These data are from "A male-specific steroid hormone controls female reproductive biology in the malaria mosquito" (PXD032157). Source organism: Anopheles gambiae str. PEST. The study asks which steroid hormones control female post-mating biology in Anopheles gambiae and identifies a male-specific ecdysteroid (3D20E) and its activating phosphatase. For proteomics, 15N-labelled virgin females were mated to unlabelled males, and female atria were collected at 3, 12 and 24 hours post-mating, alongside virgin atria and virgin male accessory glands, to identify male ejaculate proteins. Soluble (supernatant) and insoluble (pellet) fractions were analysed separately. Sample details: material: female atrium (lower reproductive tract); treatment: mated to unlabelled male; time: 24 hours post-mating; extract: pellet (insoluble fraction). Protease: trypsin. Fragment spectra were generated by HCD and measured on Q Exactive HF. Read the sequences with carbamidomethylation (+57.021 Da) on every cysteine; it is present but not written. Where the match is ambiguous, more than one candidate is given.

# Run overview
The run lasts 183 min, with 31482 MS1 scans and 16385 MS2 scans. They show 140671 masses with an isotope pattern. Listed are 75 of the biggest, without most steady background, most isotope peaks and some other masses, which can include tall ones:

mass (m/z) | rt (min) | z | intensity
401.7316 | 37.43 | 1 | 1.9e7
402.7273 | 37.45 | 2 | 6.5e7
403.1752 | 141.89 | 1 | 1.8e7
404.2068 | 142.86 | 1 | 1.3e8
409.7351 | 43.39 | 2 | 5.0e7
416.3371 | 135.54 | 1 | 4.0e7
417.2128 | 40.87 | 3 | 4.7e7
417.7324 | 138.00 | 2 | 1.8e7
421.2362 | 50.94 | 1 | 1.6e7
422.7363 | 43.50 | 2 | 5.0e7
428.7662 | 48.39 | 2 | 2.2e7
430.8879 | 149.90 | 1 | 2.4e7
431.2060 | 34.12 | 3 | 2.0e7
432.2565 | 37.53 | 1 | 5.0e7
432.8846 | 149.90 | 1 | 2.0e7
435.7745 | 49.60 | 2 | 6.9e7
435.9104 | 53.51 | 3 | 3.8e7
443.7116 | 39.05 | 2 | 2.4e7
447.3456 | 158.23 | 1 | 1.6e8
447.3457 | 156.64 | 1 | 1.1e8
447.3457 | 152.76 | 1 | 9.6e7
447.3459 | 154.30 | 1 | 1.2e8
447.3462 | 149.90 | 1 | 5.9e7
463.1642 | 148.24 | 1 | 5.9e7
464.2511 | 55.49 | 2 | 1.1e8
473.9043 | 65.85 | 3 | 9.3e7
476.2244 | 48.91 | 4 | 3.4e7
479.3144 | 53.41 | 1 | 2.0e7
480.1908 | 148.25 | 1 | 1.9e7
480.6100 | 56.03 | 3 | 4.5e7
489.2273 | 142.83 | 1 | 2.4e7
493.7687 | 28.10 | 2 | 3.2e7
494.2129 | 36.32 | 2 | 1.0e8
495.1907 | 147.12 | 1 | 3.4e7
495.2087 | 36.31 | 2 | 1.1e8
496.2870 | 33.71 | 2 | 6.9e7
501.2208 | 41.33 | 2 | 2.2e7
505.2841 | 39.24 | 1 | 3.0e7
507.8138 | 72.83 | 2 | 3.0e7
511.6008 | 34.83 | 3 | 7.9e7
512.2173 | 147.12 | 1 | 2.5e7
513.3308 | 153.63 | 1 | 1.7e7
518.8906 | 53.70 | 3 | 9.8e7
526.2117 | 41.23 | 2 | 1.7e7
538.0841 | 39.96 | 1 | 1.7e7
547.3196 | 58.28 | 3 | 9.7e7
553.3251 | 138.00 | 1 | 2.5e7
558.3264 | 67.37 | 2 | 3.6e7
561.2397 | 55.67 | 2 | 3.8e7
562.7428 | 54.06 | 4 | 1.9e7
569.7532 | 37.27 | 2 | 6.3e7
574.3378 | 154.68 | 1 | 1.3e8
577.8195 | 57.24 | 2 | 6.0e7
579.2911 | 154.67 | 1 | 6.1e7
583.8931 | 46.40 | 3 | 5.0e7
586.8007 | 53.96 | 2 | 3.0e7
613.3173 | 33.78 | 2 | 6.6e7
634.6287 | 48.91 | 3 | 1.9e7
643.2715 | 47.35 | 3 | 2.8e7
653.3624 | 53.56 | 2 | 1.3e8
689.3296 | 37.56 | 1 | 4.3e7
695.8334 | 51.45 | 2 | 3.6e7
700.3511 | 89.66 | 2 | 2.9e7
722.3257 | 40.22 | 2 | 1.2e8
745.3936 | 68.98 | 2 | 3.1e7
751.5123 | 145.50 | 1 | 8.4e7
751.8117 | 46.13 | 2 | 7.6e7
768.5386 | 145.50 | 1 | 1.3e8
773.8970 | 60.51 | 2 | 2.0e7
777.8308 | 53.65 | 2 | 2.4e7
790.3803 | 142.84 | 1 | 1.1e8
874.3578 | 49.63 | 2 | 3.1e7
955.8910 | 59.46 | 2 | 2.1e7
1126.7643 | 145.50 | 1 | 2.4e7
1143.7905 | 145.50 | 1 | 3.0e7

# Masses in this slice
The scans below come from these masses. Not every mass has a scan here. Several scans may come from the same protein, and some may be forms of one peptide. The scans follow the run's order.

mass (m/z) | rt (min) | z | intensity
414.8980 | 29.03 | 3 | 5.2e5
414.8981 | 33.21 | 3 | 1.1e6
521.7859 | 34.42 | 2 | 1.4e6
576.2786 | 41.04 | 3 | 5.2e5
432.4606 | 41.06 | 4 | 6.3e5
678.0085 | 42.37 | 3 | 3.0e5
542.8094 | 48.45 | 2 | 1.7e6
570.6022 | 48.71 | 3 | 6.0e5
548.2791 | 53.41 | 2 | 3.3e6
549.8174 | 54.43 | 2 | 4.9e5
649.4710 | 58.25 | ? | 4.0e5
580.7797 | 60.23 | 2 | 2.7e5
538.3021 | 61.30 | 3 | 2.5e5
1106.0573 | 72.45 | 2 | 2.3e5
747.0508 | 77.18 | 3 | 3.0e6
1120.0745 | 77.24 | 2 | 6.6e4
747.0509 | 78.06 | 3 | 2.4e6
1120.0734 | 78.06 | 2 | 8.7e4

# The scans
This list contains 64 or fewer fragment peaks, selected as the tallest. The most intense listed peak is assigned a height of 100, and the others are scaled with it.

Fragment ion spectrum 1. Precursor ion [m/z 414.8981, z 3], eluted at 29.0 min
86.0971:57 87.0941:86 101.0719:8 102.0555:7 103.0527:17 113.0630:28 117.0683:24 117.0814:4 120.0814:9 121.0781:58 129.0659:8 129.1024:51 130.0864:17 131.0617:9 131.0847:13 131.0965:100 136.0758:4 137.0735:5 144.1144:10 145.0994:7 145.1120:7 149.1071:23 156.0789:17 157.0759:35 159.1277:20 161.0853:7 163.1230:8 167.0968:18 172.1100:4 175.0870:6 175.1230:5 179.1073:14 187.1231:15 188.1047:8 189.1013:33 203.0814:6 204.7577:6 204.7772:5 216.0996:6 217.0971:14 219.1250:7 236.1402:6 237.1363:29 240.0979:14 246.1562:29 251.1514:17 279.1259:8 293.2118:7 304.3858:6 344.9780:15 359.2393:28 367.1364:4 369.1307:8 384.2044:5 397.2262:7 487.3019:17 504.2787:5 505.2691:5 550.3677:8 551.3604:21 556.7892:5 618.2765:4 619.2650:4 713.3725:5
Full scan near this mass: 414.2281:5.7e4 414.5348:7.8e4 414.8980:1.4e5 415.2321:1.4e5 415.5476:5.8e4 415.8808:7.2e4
Putative peptide: IKEQEQQIGR[Methyl] (prob. 0.30)
Peak assignments: immonium L/I at 86.10 | y2 at 246.16 | y3 at 359.24 | y4 at 487.30 | immonium Q at 101.07 | immonium E at 102.06 | y9-NH3²⁺ at 556.79 | y1-NH3 at 172.11

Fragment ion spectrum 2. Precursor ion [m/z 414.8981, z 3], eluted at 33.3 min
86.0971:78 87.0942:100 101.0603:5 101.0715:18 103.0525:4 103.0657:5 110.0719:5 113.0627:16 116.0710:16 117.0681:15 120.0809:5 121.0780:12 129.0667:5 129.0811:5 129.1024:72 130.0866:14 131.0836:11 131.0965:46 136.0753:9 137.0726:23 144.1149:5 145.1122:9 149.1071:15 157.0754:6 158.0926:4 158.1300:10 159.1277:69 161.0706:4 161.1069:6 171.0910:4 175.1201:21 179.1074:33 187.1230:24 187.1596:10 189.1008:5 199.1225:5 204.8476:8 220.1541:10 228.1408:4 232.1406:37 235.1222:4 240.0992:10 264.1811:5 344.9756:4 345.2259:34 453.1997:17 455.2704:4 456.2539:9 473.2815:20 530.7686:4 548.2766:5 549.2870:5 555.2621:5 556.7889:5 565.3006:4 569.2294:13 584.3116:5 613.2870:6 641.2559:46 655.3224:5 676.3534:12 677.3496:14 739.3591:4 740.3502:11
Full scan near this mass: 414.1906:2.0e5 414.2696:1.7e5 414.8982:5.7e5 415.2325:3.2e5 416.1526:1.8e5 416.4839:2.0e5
Putative peptide: IKE[Methyl]QEQQIGR (prob. 0.40); or IKEQE[Methyl]QQIGR (prob. 0.40); or IK[Methyl]EQEQQIGR (prob. 0.05)
Peak assignments for the leading candidate: immonium L/I at 86.10 | y2 at 232.14 | y3 at 345.23 | y1 at 175.12 | y4 at 473.28 | immonium Q at 101.07 | y4-NH3 at 456.25 | y5-NH3 at 584.31 | y9-NH3²⁺ at 556.79 | y9²⁺ at 565.30 | y4-H2O at 455.27 | y1-NH3 at 158.09

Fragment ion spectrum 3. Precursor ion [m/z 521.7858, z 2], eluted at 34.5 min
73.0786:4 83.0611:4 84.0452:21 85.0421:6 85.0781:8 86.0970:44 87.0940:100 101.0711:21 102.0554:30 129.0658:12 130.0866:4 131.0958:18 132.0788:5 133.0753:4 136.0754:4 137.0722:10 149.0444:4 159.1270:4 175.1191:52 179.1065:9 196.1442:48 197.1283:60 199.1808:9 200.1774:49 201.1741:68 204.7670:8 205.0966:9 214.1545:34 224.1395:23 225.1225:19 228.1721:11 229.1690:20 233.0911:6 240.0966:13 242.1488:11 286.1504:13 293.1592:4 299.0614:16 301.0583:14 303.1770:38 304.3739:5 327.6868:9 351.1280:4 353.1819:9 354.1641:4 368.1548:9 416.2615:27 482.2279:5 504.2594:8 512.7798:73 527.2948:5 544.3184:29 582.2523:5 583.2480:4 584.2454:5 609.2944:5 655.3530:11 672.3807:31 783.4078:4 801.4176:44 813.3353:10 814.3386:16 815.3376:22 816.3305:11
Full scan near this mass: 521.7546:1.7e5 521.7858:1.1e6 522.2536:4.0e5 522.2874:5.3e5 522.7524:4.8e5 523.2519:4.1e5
Putative peptide: unknown

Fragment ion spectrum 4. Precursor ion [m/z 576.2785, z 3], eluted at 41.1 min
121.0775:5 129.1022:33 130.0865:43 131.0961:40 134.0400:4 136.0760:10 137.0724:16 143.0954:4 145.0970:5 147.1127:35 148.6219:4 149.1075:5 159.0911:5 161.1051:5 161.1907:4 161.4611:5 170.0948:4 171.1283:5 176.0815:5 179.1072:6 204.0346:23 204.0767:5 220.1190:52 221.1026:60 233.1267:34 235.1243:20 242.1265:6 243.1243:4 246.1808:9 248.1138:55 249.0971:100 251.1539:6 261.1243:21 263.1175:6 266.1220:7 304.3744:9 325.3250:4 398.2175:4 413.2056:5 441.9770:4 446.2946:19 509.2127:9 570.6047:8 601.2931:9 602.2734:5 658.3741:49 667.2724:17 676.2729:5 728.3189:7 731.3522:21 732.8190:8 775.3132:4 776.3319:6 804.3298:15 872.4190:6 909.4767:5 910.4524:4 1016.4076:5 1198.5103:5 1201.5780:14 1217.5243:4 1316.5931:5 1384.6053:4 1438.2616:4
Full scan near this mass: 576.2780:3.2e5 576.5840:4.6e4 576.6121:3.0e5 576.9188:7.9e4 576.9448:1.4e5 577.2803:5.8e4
Putative peptide: QHPYYENHPDSLVK (prob. 0.99)
Peak assignments: b2-NH3 at 249.10 | b2-H2O at 248.11 | y6 at 658.37 | y1-NH3 at 130.09 | y1 at 147.11 | internal-PY-CO at 233.13 | y1-H2O at 129.10 | internal-PY at 261.12 | y12²⁺ at 731.35 | y4 at 446.29 | internal-PYYEN at 667.27 | internal-PYYENH at 804.33 | y10 at 1201.58 | immonium Y at 136.08 | y2 at 246.18 | b4-NH3 at 509.21 | y10²⁺ at 601.29 | b12-NH3²⁺ at 732.82 | parent-NH3³⁺ at 570.60 | b2 at 266.12 | y8 at 909.48 | b11-NH3²⁺ at 676.27 | y7²⁺ at 398.22

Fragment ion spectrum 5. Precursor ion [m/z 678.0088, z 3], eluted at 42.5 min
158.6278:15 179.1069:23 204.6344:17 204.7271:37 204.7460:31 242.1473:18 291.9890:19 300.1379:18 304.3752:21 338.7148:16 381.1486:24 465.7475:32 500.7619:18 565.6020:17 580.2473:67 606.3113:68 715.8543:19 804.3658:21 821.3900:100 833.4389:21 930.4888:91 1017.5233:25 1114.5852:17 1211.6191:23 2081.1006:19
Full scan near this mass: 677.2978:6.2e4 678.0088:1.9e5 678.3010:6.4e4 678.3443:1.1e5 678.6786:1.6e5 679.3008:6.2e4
Putative peptide: LQAQHQDPPSPSQE[Methyl]QSIK (prob. 0.35)
Peak assignments: b7 at 821.39 | y8 at 930.49 | y11²⁺ at 606.31 | y8²⁺ at 465.75 | y9 at 1017.52 | internal-HQD at 381.15 | y11 at 1211.62 | b7-NH3 at 804.37 | y7 at 833.44 | b2 at 242.15 | y10 at 1114.59

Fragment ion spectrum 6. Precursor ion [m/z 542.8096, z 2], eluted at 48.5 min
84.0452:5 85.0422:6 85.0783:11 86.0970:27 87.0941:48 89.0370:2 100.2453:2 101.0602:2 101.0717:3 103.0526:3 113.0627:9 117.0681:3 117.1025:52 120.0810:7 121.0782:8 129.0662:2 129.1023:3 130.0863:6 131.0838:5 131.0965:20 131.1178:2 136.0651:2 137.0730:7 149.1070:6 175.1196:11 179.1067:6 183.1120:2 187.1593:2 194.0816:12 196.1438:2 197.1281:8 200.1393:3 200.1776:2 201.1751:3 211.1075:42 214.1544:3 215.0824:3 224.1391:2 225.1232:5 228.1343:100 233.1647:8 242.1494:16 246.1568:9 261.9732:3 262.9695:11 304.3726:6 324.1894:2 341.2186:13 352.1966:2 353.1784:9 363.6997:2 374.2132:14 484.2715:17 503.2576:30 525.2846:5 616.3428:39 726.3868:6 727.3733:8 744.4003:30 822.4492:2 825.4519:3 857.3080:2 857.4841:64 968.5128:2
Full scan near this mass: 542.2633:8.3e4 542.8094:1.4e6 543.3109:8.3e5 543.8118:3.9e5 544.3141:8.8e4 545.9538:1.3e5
Putative peptide: VQLQIEQAR (prob. 0.99)
Peak assignments: b2 at 228.13 | y7 at 857.48 | b2-NH3 at 211.11 | y5 at 616.34 | y6 at 744.40 | y4 at 503.26 | immonium L/I at 86.10 | y8-H2O²⁺ at 484.27 | internal-QL at 242.15 | y3 at 374.21 | b3 at 341.22 | y1 at 175.12 | y2 at 246.16 | y6-NH3 at 727.37 | y6-H2O at 726.39 | immonium E-H2O at 84.05 | a2 at 200.14 | immonium Q at 101.07 | internal-QL-CO at 214.15 | y8-NH3 at 968.51 | y6-H2O²⁺ at 363.70 | b3-NH3 at 324.19

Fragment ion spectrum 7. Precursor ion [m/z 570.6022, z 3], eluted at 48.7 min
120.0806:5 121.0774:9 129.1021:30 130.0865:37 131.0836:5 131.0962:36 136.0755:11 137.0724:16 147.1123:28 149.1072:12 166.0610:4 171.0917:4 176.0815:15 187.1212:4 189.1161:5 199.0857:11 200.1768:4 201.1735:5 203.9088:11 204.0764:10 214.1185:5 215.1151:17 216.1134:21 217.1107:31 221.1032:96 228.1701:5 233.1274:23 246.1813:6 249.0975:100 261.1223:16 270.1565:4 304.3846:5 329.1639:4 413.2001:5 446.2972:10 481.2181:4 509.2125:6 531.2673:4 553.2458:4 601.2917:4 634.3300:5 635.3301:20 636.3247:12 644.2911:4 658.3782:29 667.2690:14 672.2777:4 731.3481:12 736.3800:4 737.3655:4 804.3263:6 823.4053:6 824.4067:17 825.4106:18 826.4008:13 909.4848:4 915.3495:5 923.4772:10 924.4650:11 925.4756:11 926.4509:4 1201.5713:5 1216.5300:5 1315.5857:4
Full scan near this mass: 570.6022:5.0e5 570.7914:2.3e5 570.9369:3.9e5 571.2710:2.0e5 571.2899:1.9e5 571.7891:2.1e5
Compared with scan 4, this peptide measures about 17.03 Da lighter. Shared peaks include scan 4's y1, y2, y4, y6, y8, y10, y10²⁺ and y12²⁺. Moved by the same mass: that scan's b2 to 249.10.
Putative peptide: [Gln->pyro-Glu]-QHPYYENHPDSLVK (prob. 0.99)
Peak assignments: b2 at 249.10 | a2 at 221.10 | y1-NH3 at 130.09 | y1-H2O at 129.10 | y6 at 658.38 | y1 at 147.11 | internal-PY-CO at 233.13 | internal-PY at 261.12 | b11-H2O²⁺ at 667.27 | y12²⁺ at 731.35 | immonium Y at 136.08 | y4 at 446.30 | y2 at 246.18 | b4 at 509.21 | internal-PYYENH at 804.33 | internal-PDSL at 413.20 | y2-H2O at 228.17 | b7 at 915.35 | y10 at 1201.57 | y10²⁺ at 601.29 | b5 at 672.28 | a4 at 481.22 | y8 at 909.48

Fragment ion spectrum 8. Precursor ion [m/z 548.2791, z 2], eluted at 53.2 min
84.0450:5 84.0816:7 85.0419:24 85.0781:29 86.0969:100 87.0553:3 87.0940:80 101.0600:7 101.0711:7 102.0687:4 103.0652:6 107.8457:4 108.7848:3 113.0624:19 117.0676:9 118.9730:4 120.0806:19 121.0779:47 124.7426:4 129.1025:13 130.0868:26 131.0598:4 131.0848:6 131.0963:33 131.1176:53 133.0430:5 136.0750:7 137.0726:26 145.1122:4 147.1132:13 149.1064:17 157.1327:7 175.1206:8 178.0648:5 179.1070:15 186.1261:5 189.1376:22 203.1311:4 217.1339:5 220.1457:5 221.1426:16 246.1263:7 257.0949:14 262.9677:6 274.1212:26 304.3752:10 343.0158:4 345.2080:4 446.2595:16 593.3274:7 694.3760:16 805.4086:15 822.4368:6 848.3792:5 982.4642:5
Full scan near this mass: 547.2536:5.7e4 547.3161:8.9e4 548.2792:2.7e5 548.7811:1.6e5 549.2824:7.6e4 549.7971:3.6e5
Putative peptide: LCQTFGLEK (prob. 0.99)
Peak assignments: immonium L/I at 86.10 | y1-NH3 at 130.09 | b2 at 274.12 | immonium F at 120.08 | y6 at 694.38 | y4 at 446.26 | y7-NH3 at 805.41 | y1 at 147.11 | y1-H2O at 129.10 | y5 at 593.33 | immonium K-NH3 at 84.08 | immonium Q at 101.07 | a2 at 246.13 | y7 at 822.44 | immonium E-H2O at 84.05 | y8 at 982.46 | immonium C(cam) at 133.04

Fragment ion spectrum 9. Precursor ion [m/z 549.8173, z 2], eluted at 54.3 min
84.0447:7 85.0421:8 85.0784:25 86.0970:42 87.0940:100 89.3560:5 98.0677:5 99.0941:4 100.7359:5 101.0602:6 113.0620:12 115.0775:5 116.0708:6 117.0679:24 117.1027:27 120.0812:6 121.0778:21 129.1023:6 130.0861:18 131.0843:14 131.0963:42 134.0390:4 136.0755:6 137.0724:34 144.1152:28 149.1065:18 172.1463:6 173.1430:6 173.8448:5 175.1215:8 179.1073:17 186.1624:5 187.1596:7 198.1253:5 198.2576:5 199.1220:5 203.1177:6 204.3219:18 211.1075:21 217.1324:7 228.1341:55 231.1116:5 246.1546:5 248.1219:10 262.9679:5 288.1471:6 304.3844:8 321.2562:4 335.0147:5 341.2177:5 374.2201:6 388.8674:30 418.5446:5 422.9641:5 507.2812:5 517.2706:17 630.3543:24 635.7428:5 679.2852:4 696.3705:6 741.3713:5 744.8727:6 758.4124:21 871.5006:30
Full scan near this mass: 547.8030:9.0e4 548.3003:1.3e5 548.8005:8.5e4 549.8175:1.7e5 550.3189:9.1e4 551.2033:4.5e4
Against scan 6, this peptide measures about 14.02 Da heavier. The peaks in common include scan 6's b2, b3, y1, y2 and y3. Shifted by that mass: scan 6's y4 to 517.27, y5 to 630.35, y6 to 758.41, y7 to 871.50.
Putative peptide: VQLQIE[Methyl]QAR (prob. 0.90)
Peak assignments: b2 at 228.13 | immonium L/I at 86.10 | y7 at 871.50 | y5 at 630.35 | b2-NH3 at 211.11 | y6 at 758.41 | y4 at 517.27 | y1 at 175.12 | immonium Q-NH3 at 84.04 | y3 at 374.22 | b3 at 341.22 | y2 at 246.15

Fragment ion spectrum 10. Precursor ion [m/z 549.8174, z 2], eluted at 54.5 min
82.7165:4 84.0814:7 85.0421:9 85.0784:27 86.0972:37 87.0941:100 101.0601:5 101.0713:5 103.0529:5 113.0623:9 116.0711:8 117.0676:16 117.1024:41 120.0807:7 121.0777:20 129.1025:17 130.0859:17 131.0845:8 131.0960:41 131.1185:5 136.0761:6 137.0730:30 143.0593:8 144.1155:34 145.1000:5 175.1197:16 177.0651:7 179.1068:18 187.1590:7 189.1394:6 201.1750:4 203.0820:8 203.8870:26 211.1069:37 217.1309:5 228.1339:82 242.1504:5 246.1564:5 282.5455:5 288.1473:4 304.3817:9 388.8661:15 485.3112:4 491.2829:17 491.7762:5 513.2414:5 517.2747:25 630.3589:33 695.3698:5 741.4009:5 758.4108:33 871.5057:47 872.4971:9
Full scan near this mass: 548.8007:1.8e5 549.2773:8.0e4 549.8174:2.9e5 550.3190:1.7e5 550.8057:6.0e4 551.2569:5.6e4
The same precursor as scan 9 and at about the same time. Recurring here: scan 9's b2, y1, y2, y4, y5, y6 and y7.
Putative peptide: VQLQIE[Methyl]QAR (prob. 0.85)
Peak assignments: b2 at 228.13 | y7 at 871.51 | b2-NH3 at 211.11 | immonium L/I at 86.10 | y5 at 630.36 | y6 at 758.41 | y4 at 517.27 | y8-H2O²⁺ at 491.28 | y1 at 175.12 | y2 at 246.16 | y8-NH3²⁺ at 491.78 | immonium Q at 101.07

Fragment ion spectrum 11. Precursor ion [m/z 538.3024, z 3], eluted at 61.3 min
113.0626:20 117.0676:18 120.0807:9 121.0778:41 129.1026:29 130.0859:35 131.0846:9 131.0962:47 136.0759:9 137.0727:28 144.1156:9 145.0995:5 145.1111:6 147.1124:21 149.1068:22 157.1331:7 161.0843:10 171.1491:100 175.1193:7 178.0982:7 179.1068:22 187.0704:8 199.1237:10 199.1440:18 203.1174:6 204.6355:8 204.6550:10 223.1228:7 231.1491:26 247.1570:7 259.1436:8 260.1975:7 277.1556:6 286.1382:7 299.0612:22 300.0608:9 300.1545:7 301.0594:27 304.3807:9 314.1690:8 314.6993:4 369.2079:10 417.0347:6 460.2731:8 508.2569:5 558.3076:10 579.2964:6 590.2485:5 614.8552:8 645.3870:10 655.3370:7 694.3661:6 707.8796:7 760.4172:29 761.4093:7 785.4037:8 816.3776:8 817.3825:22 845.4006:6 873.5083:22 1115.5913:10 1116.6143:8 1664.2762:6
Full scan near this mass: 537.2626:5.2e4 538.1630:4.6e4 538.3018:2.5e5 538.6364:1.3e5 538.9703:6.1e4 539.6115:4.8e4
Putative peptide: VVDALGNAIDGKGE[Methyl]IK (prob. 0.85)
Peak assignments: a2 at 171.15 | y1-NH3 at 130.09 | y7 at 760.42 | y1-H2O at 129.10 | y8 at 873.51 | y1 at 147.11 | b2 at 199.14 | y11²⁺ at 558.31 | y6 at 645.39 | y11 at 1115.59 | b3 at 314.17 | y12²⁺ at 614.86 | y4 at 460.27 | y14²⁺ at 707.88 | y2 at 260.20 | internal-DAL at 300.15 | internal-VDA at 286.14

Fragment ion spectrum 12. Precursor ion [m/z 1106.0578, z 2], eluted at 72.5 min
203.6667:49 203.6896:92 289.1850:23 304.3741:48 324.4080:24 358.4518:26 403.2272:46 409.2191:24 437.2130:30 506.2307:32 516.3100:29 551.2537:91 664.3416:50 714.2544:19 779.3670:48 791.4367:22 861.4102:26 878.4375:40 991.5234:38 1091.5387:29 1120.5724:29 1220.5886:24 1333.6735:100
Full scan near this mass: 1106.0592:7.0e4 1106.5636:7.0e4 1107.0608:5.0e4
Putative peptide: LGEHNIDVLEGNEQFINAAK (prob. 0.99)
Peak assignments: y12 at 1333.67 | b5 at 551.25 | b6 at 664.34 | b7 at 779.37 | y4 at 403.23 | b8 at 878.44 | b9 at 991.52 | b4 at 437.21 | y5 at 516.31 | b10 at 1120.57 | y10 at 1091.54 | b8-NH3 at 861.41 | a4 at 409.22 | y11 at 1220.59 | y3 at 289.19 | y7 at 791.44

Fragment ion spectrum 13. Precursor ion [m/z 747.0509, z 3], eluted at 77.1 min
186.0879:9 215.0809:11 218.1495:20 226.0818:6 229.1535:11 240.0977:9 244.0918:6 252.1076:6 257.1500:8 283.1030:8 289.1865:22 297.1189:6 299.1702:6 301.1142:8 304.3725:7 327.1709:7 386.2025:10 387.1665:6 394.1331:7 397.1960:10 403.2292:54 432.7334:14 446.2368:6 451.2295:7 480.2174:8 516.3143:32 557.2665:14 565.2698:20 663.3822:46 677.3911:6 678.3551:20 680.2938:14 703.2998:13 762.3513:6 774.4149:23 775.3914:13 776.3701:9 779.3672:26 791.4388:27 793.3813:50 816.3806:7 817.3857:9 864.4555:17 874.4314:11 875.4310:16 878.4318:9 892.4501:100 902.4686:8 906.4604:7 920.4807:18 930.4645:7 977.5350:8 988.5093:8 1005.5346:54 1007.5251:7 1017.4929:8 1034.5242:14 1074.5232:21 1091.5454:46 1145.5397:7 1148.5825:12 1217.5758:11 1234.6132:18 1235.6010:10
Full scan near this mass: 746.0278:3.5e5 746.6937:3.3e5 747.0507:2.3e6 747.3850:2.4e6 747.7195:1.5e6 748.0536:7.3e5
Relative to scan 12, this peptide measures about 28.03 Da heavier. The peaks in common include that scan's y3, y4, y5, y7 and y10. Shifted by that mass: scan 12's b10 to 1148.58.
Putative peptide: LGE[Methyl]HNIDVLE[Methyl]GNEQFINAAK (prob. 0.85)
Peak assignments: b8 at 892.45 | y4 at 403.23 | b9 at 1005.53 | b7 at 793.38 | y10 at 1091.55 | y6 at 663.38 | y5 at 516.31 | y7 at 791.44 | y7-NH3 at 774.41 | y3 at 289.19 | y10-NH3 at 1074.52 | y2 at 218.15 | b6 at 678.36 | b5 at 565.27 | y11 at 1234.61 | y8 at 920.48 | a8 at 864.46 | b8-NH3 at 875.43 | y9 at 1034.52 | b10 at 1148.58 | internal-LE[Methyl]-CO at 229.15 | y11-NH3 at 1217.58 | y4-NH3 at 386.20 | b7²⁺ at 397.20 | internal-NA at 186.09 | internal-GNE-H2O at 283.10 | internal-GNE at 301.11 | internal-LE[Methyl] at 257.15 | y8-H2O at 902.47 | internal-HNID at 480.22 | a9 at 977.54 | y9-NH3 at 1017.49 | b9-NH3 at 988.51 | b4 at 451.23 | internal-HN at 252.11 | internal-FINA at 446.24 | internal-INA at 299.17 | internal-NE-H2O at 226.08 | internal-NE at 244.09

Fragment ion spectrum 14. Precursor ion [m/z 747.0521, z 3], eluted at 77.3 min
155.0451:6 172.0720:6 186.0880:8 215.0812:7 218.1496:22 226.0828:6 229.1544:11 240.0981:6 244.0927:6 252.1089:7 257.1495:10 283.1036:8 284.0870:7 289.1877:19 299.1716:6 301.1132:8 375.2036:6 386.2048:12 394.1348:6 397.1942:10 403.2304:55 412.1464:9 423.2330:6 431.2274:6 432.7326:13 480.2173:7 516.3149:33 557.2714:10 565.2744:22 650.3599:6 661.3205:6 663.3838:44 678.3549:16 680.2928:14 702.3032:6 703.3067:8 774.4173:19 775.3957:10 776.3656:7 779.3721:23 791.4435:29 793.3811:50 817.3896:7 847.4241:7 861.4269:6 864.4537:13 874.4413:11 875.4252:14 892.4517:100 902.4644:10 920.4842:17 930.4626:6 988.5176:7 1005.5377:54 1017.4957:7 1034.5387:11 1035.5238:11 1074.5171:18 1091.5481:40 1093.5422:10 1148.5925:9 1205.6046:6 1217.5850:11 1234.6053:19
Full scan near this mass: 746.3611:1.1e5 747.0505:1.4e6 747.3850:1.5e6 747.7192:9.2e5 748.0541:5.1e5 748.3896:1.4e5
The same precursor as scan 13 and at about the same time. The peaks in common include scan 13's y4, y5, y6, y7, y8, y9, y10 and y11.
Putative peptide: LGE[Methyl]HNIDVLE[Methyl]GNEQFINAAK (prob. 0.85)
Peak assignments: b8 at 892.45 | y4 at 403.23 | b9 at 1005.54 | b7 at 793.38 | y6 at 663.38 | y10 at 1091.55 | y5 at 516.31 | y7 at 791.44 | b5 at 565.27 | y2 at 218.15 | y3 at 289.19 | y7-NH3 at 774.42 | y11 at 1234.61 | y10-NH3 at 1074.52 | y8 at 920.48 | b6 at 678.35 | b8-NH3 at 875.43 | a8 at 864.45 | y4-NH3 at 386.20 | y9 at 1034.54 | y11-NH3 at 1217.59 | internal-LE[Methyl]-CO at 229.15 | b8-H2O at 874.44 | internal-LE[Methyl] at 257.15 | y8-H2O at 902.46 | b7²⁺ at 397.19 | b10 at 1148.59 | internal-NA at 186.09 | internal-GNE-H2O at 283.10 | internal-GNE at 301.11 | y9-NH3 at 1017.50 | b7-NH3 at 776.37 | internal-HNID at 480.22 | b9-NH3 at 988.52 | internal-HN at 252.11 | internal-FIN at 375.20 | internal-INA at 299.17 | internal-GN at 172.07 | internal-NE-H2O at 226.08 | internal-NE at 244.09 | a6 at 650.36 | b11 at 1205.60

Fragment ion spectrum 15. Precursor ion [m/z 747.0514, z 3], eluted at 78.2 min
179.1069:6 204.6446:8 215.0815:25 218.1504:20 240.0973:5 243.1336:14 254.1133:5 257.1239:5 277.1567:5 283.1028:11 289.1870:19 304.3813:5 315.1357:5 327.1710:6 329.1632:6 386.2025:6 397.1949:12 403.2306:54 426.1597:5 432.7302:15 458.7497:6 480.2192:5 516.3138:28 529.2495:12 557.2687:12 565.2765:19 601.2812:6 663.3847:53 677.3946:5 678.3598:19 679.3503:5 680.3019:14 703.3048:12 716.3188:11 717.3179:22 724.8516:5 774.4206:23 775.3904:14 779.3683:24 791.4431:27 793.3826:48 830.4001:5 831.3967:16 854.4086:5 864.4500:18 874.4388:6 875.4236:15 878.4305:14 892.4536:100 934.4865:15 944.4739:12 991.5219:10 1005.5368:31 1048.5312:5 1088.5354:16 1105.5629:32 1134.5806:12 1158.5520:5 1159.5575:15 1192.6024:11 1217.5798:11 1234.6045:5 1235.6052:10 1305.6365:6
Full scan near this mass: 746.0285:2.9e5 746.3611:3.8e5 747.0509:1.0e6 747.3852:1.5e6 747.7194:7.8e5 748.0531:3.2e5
The same precursor as scan 13. A modification may sit on another residue here, which would move the fragments between the two sites. The peaks in common include that scan's b9, y2, y3, y4, y5, y6, y7 and y11.
Putative peptide: LGE[Methyl]HNIDVLEGNE[Methyl]QFINAAK (prob. 0.85)
Peak assignments: b8 at 892.45 | y4 at 403.23 | y6 at 663.38 | b7 at 793.38 | y10 at 1105.56 | b9 at 1005.54 | y5 at 516.31 | y7 at 791.44 | y7-NH3 at 774.42 | y2 at 218.15 | b5 at 565.28 | y3 at 289.19 | b6 at 678.36 | y10-NH3 at 1088.54 | b8-NH3 at 875.42 | internal-LE at 243.13 | b10 at 1134.58 | b7²⁺ at 397.19 | y11-NH3 at 1217.58 | y8-H2O²⁺ at 458.75 | b8-H2O at 874.44 | b12 at 1305.64 | y4-NH3 at 386.20 | internal-HNID at 480.22 | y9 at 1048.53 | b13²⁺ at 724.85 | internal-NAA at 257.12 | y11 at 1234.60

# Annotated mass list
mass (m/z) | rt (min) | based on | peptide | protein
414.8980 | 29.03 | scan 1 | IKEQEQQIGR[Methyl] (only a guess) | Plugin (D2K8K7), if the peptide is right
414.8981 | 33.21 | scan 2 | IKE[Methyl]QEQQIGR (site uncertain) | Plugin (D2K8K7)
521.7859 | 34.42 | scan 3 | unknown | -
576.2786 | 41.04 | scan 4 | QHPYYENHPDSLVK | Plugin (D2K8K7)
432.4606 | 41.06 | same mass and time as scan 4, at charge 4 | QHPYYENHPDSLVK | Plugin (D2K8K7)
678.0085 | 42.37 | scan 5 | LQAQHQDPPSPSQE[Methyl]QSIK (only a guess) | Plugin (D2K8K7), if the peptide is right
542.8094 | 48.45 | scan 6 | VQLQIEQAR | Plugin (D2K8K7)
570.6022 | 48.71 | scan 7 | [Gln->pyro-Glu]-QHPYYENHPDSLVK | Plugin (D2K8K7)
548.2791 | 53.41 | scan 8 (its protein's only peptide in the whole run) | LCQTFGLEK | AGAP009356-PA (Q7QGE3) (rests on one peptide)
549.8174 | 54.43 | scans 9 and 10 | VQLQIE[Methyl]QAR | Plugin (D2K8K7)
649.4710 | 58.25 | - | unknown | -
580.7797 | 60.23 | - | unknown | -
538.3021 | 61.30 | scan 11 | VVDALGNAIDGKGE[Methyl]IK | ATP synthase subunit alpha (Q7PHI8)
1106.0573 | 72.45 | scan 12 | LGEHNIDVLEGNEQFINAAK | Trypsin (P00761) of Sus scrofa, a contaminant
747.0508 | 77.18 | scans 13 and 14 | LGE[Methyl]HNIDVLE[Methyl]GNEQFINAAK | Trypsin (P00761) of Sus scrofa, a contaminant
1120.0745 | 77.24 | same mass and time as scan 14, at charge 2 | LGE[Methyl]HNIDVLE[Methyl]GNEQFINAAK | Trypsin (P00761) of Sus scrofa, a contaminant
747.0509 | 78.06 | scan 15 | LGE[Methyl]HNIDVLEGNE[Methyl]QFINAAK | Trypsin (P00761) of Sus scrofa, a contaminant
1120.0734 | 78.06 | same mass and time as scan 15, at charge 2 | LGE[Methyl]HNIDVLEGNE[Methyl]QFINAAK | Trypsin (P00761) of Sus scrofa, a contaminant

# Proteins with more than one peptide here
- Scans 2, 4, 6, 7, 9 and 10: 3 peptides of Plugin (AGAP009368, D2K8K7). These scans cover residues 289-298, 418-431 and 515-523 of its 557 residues. Scans 1 and 5 may belong here too.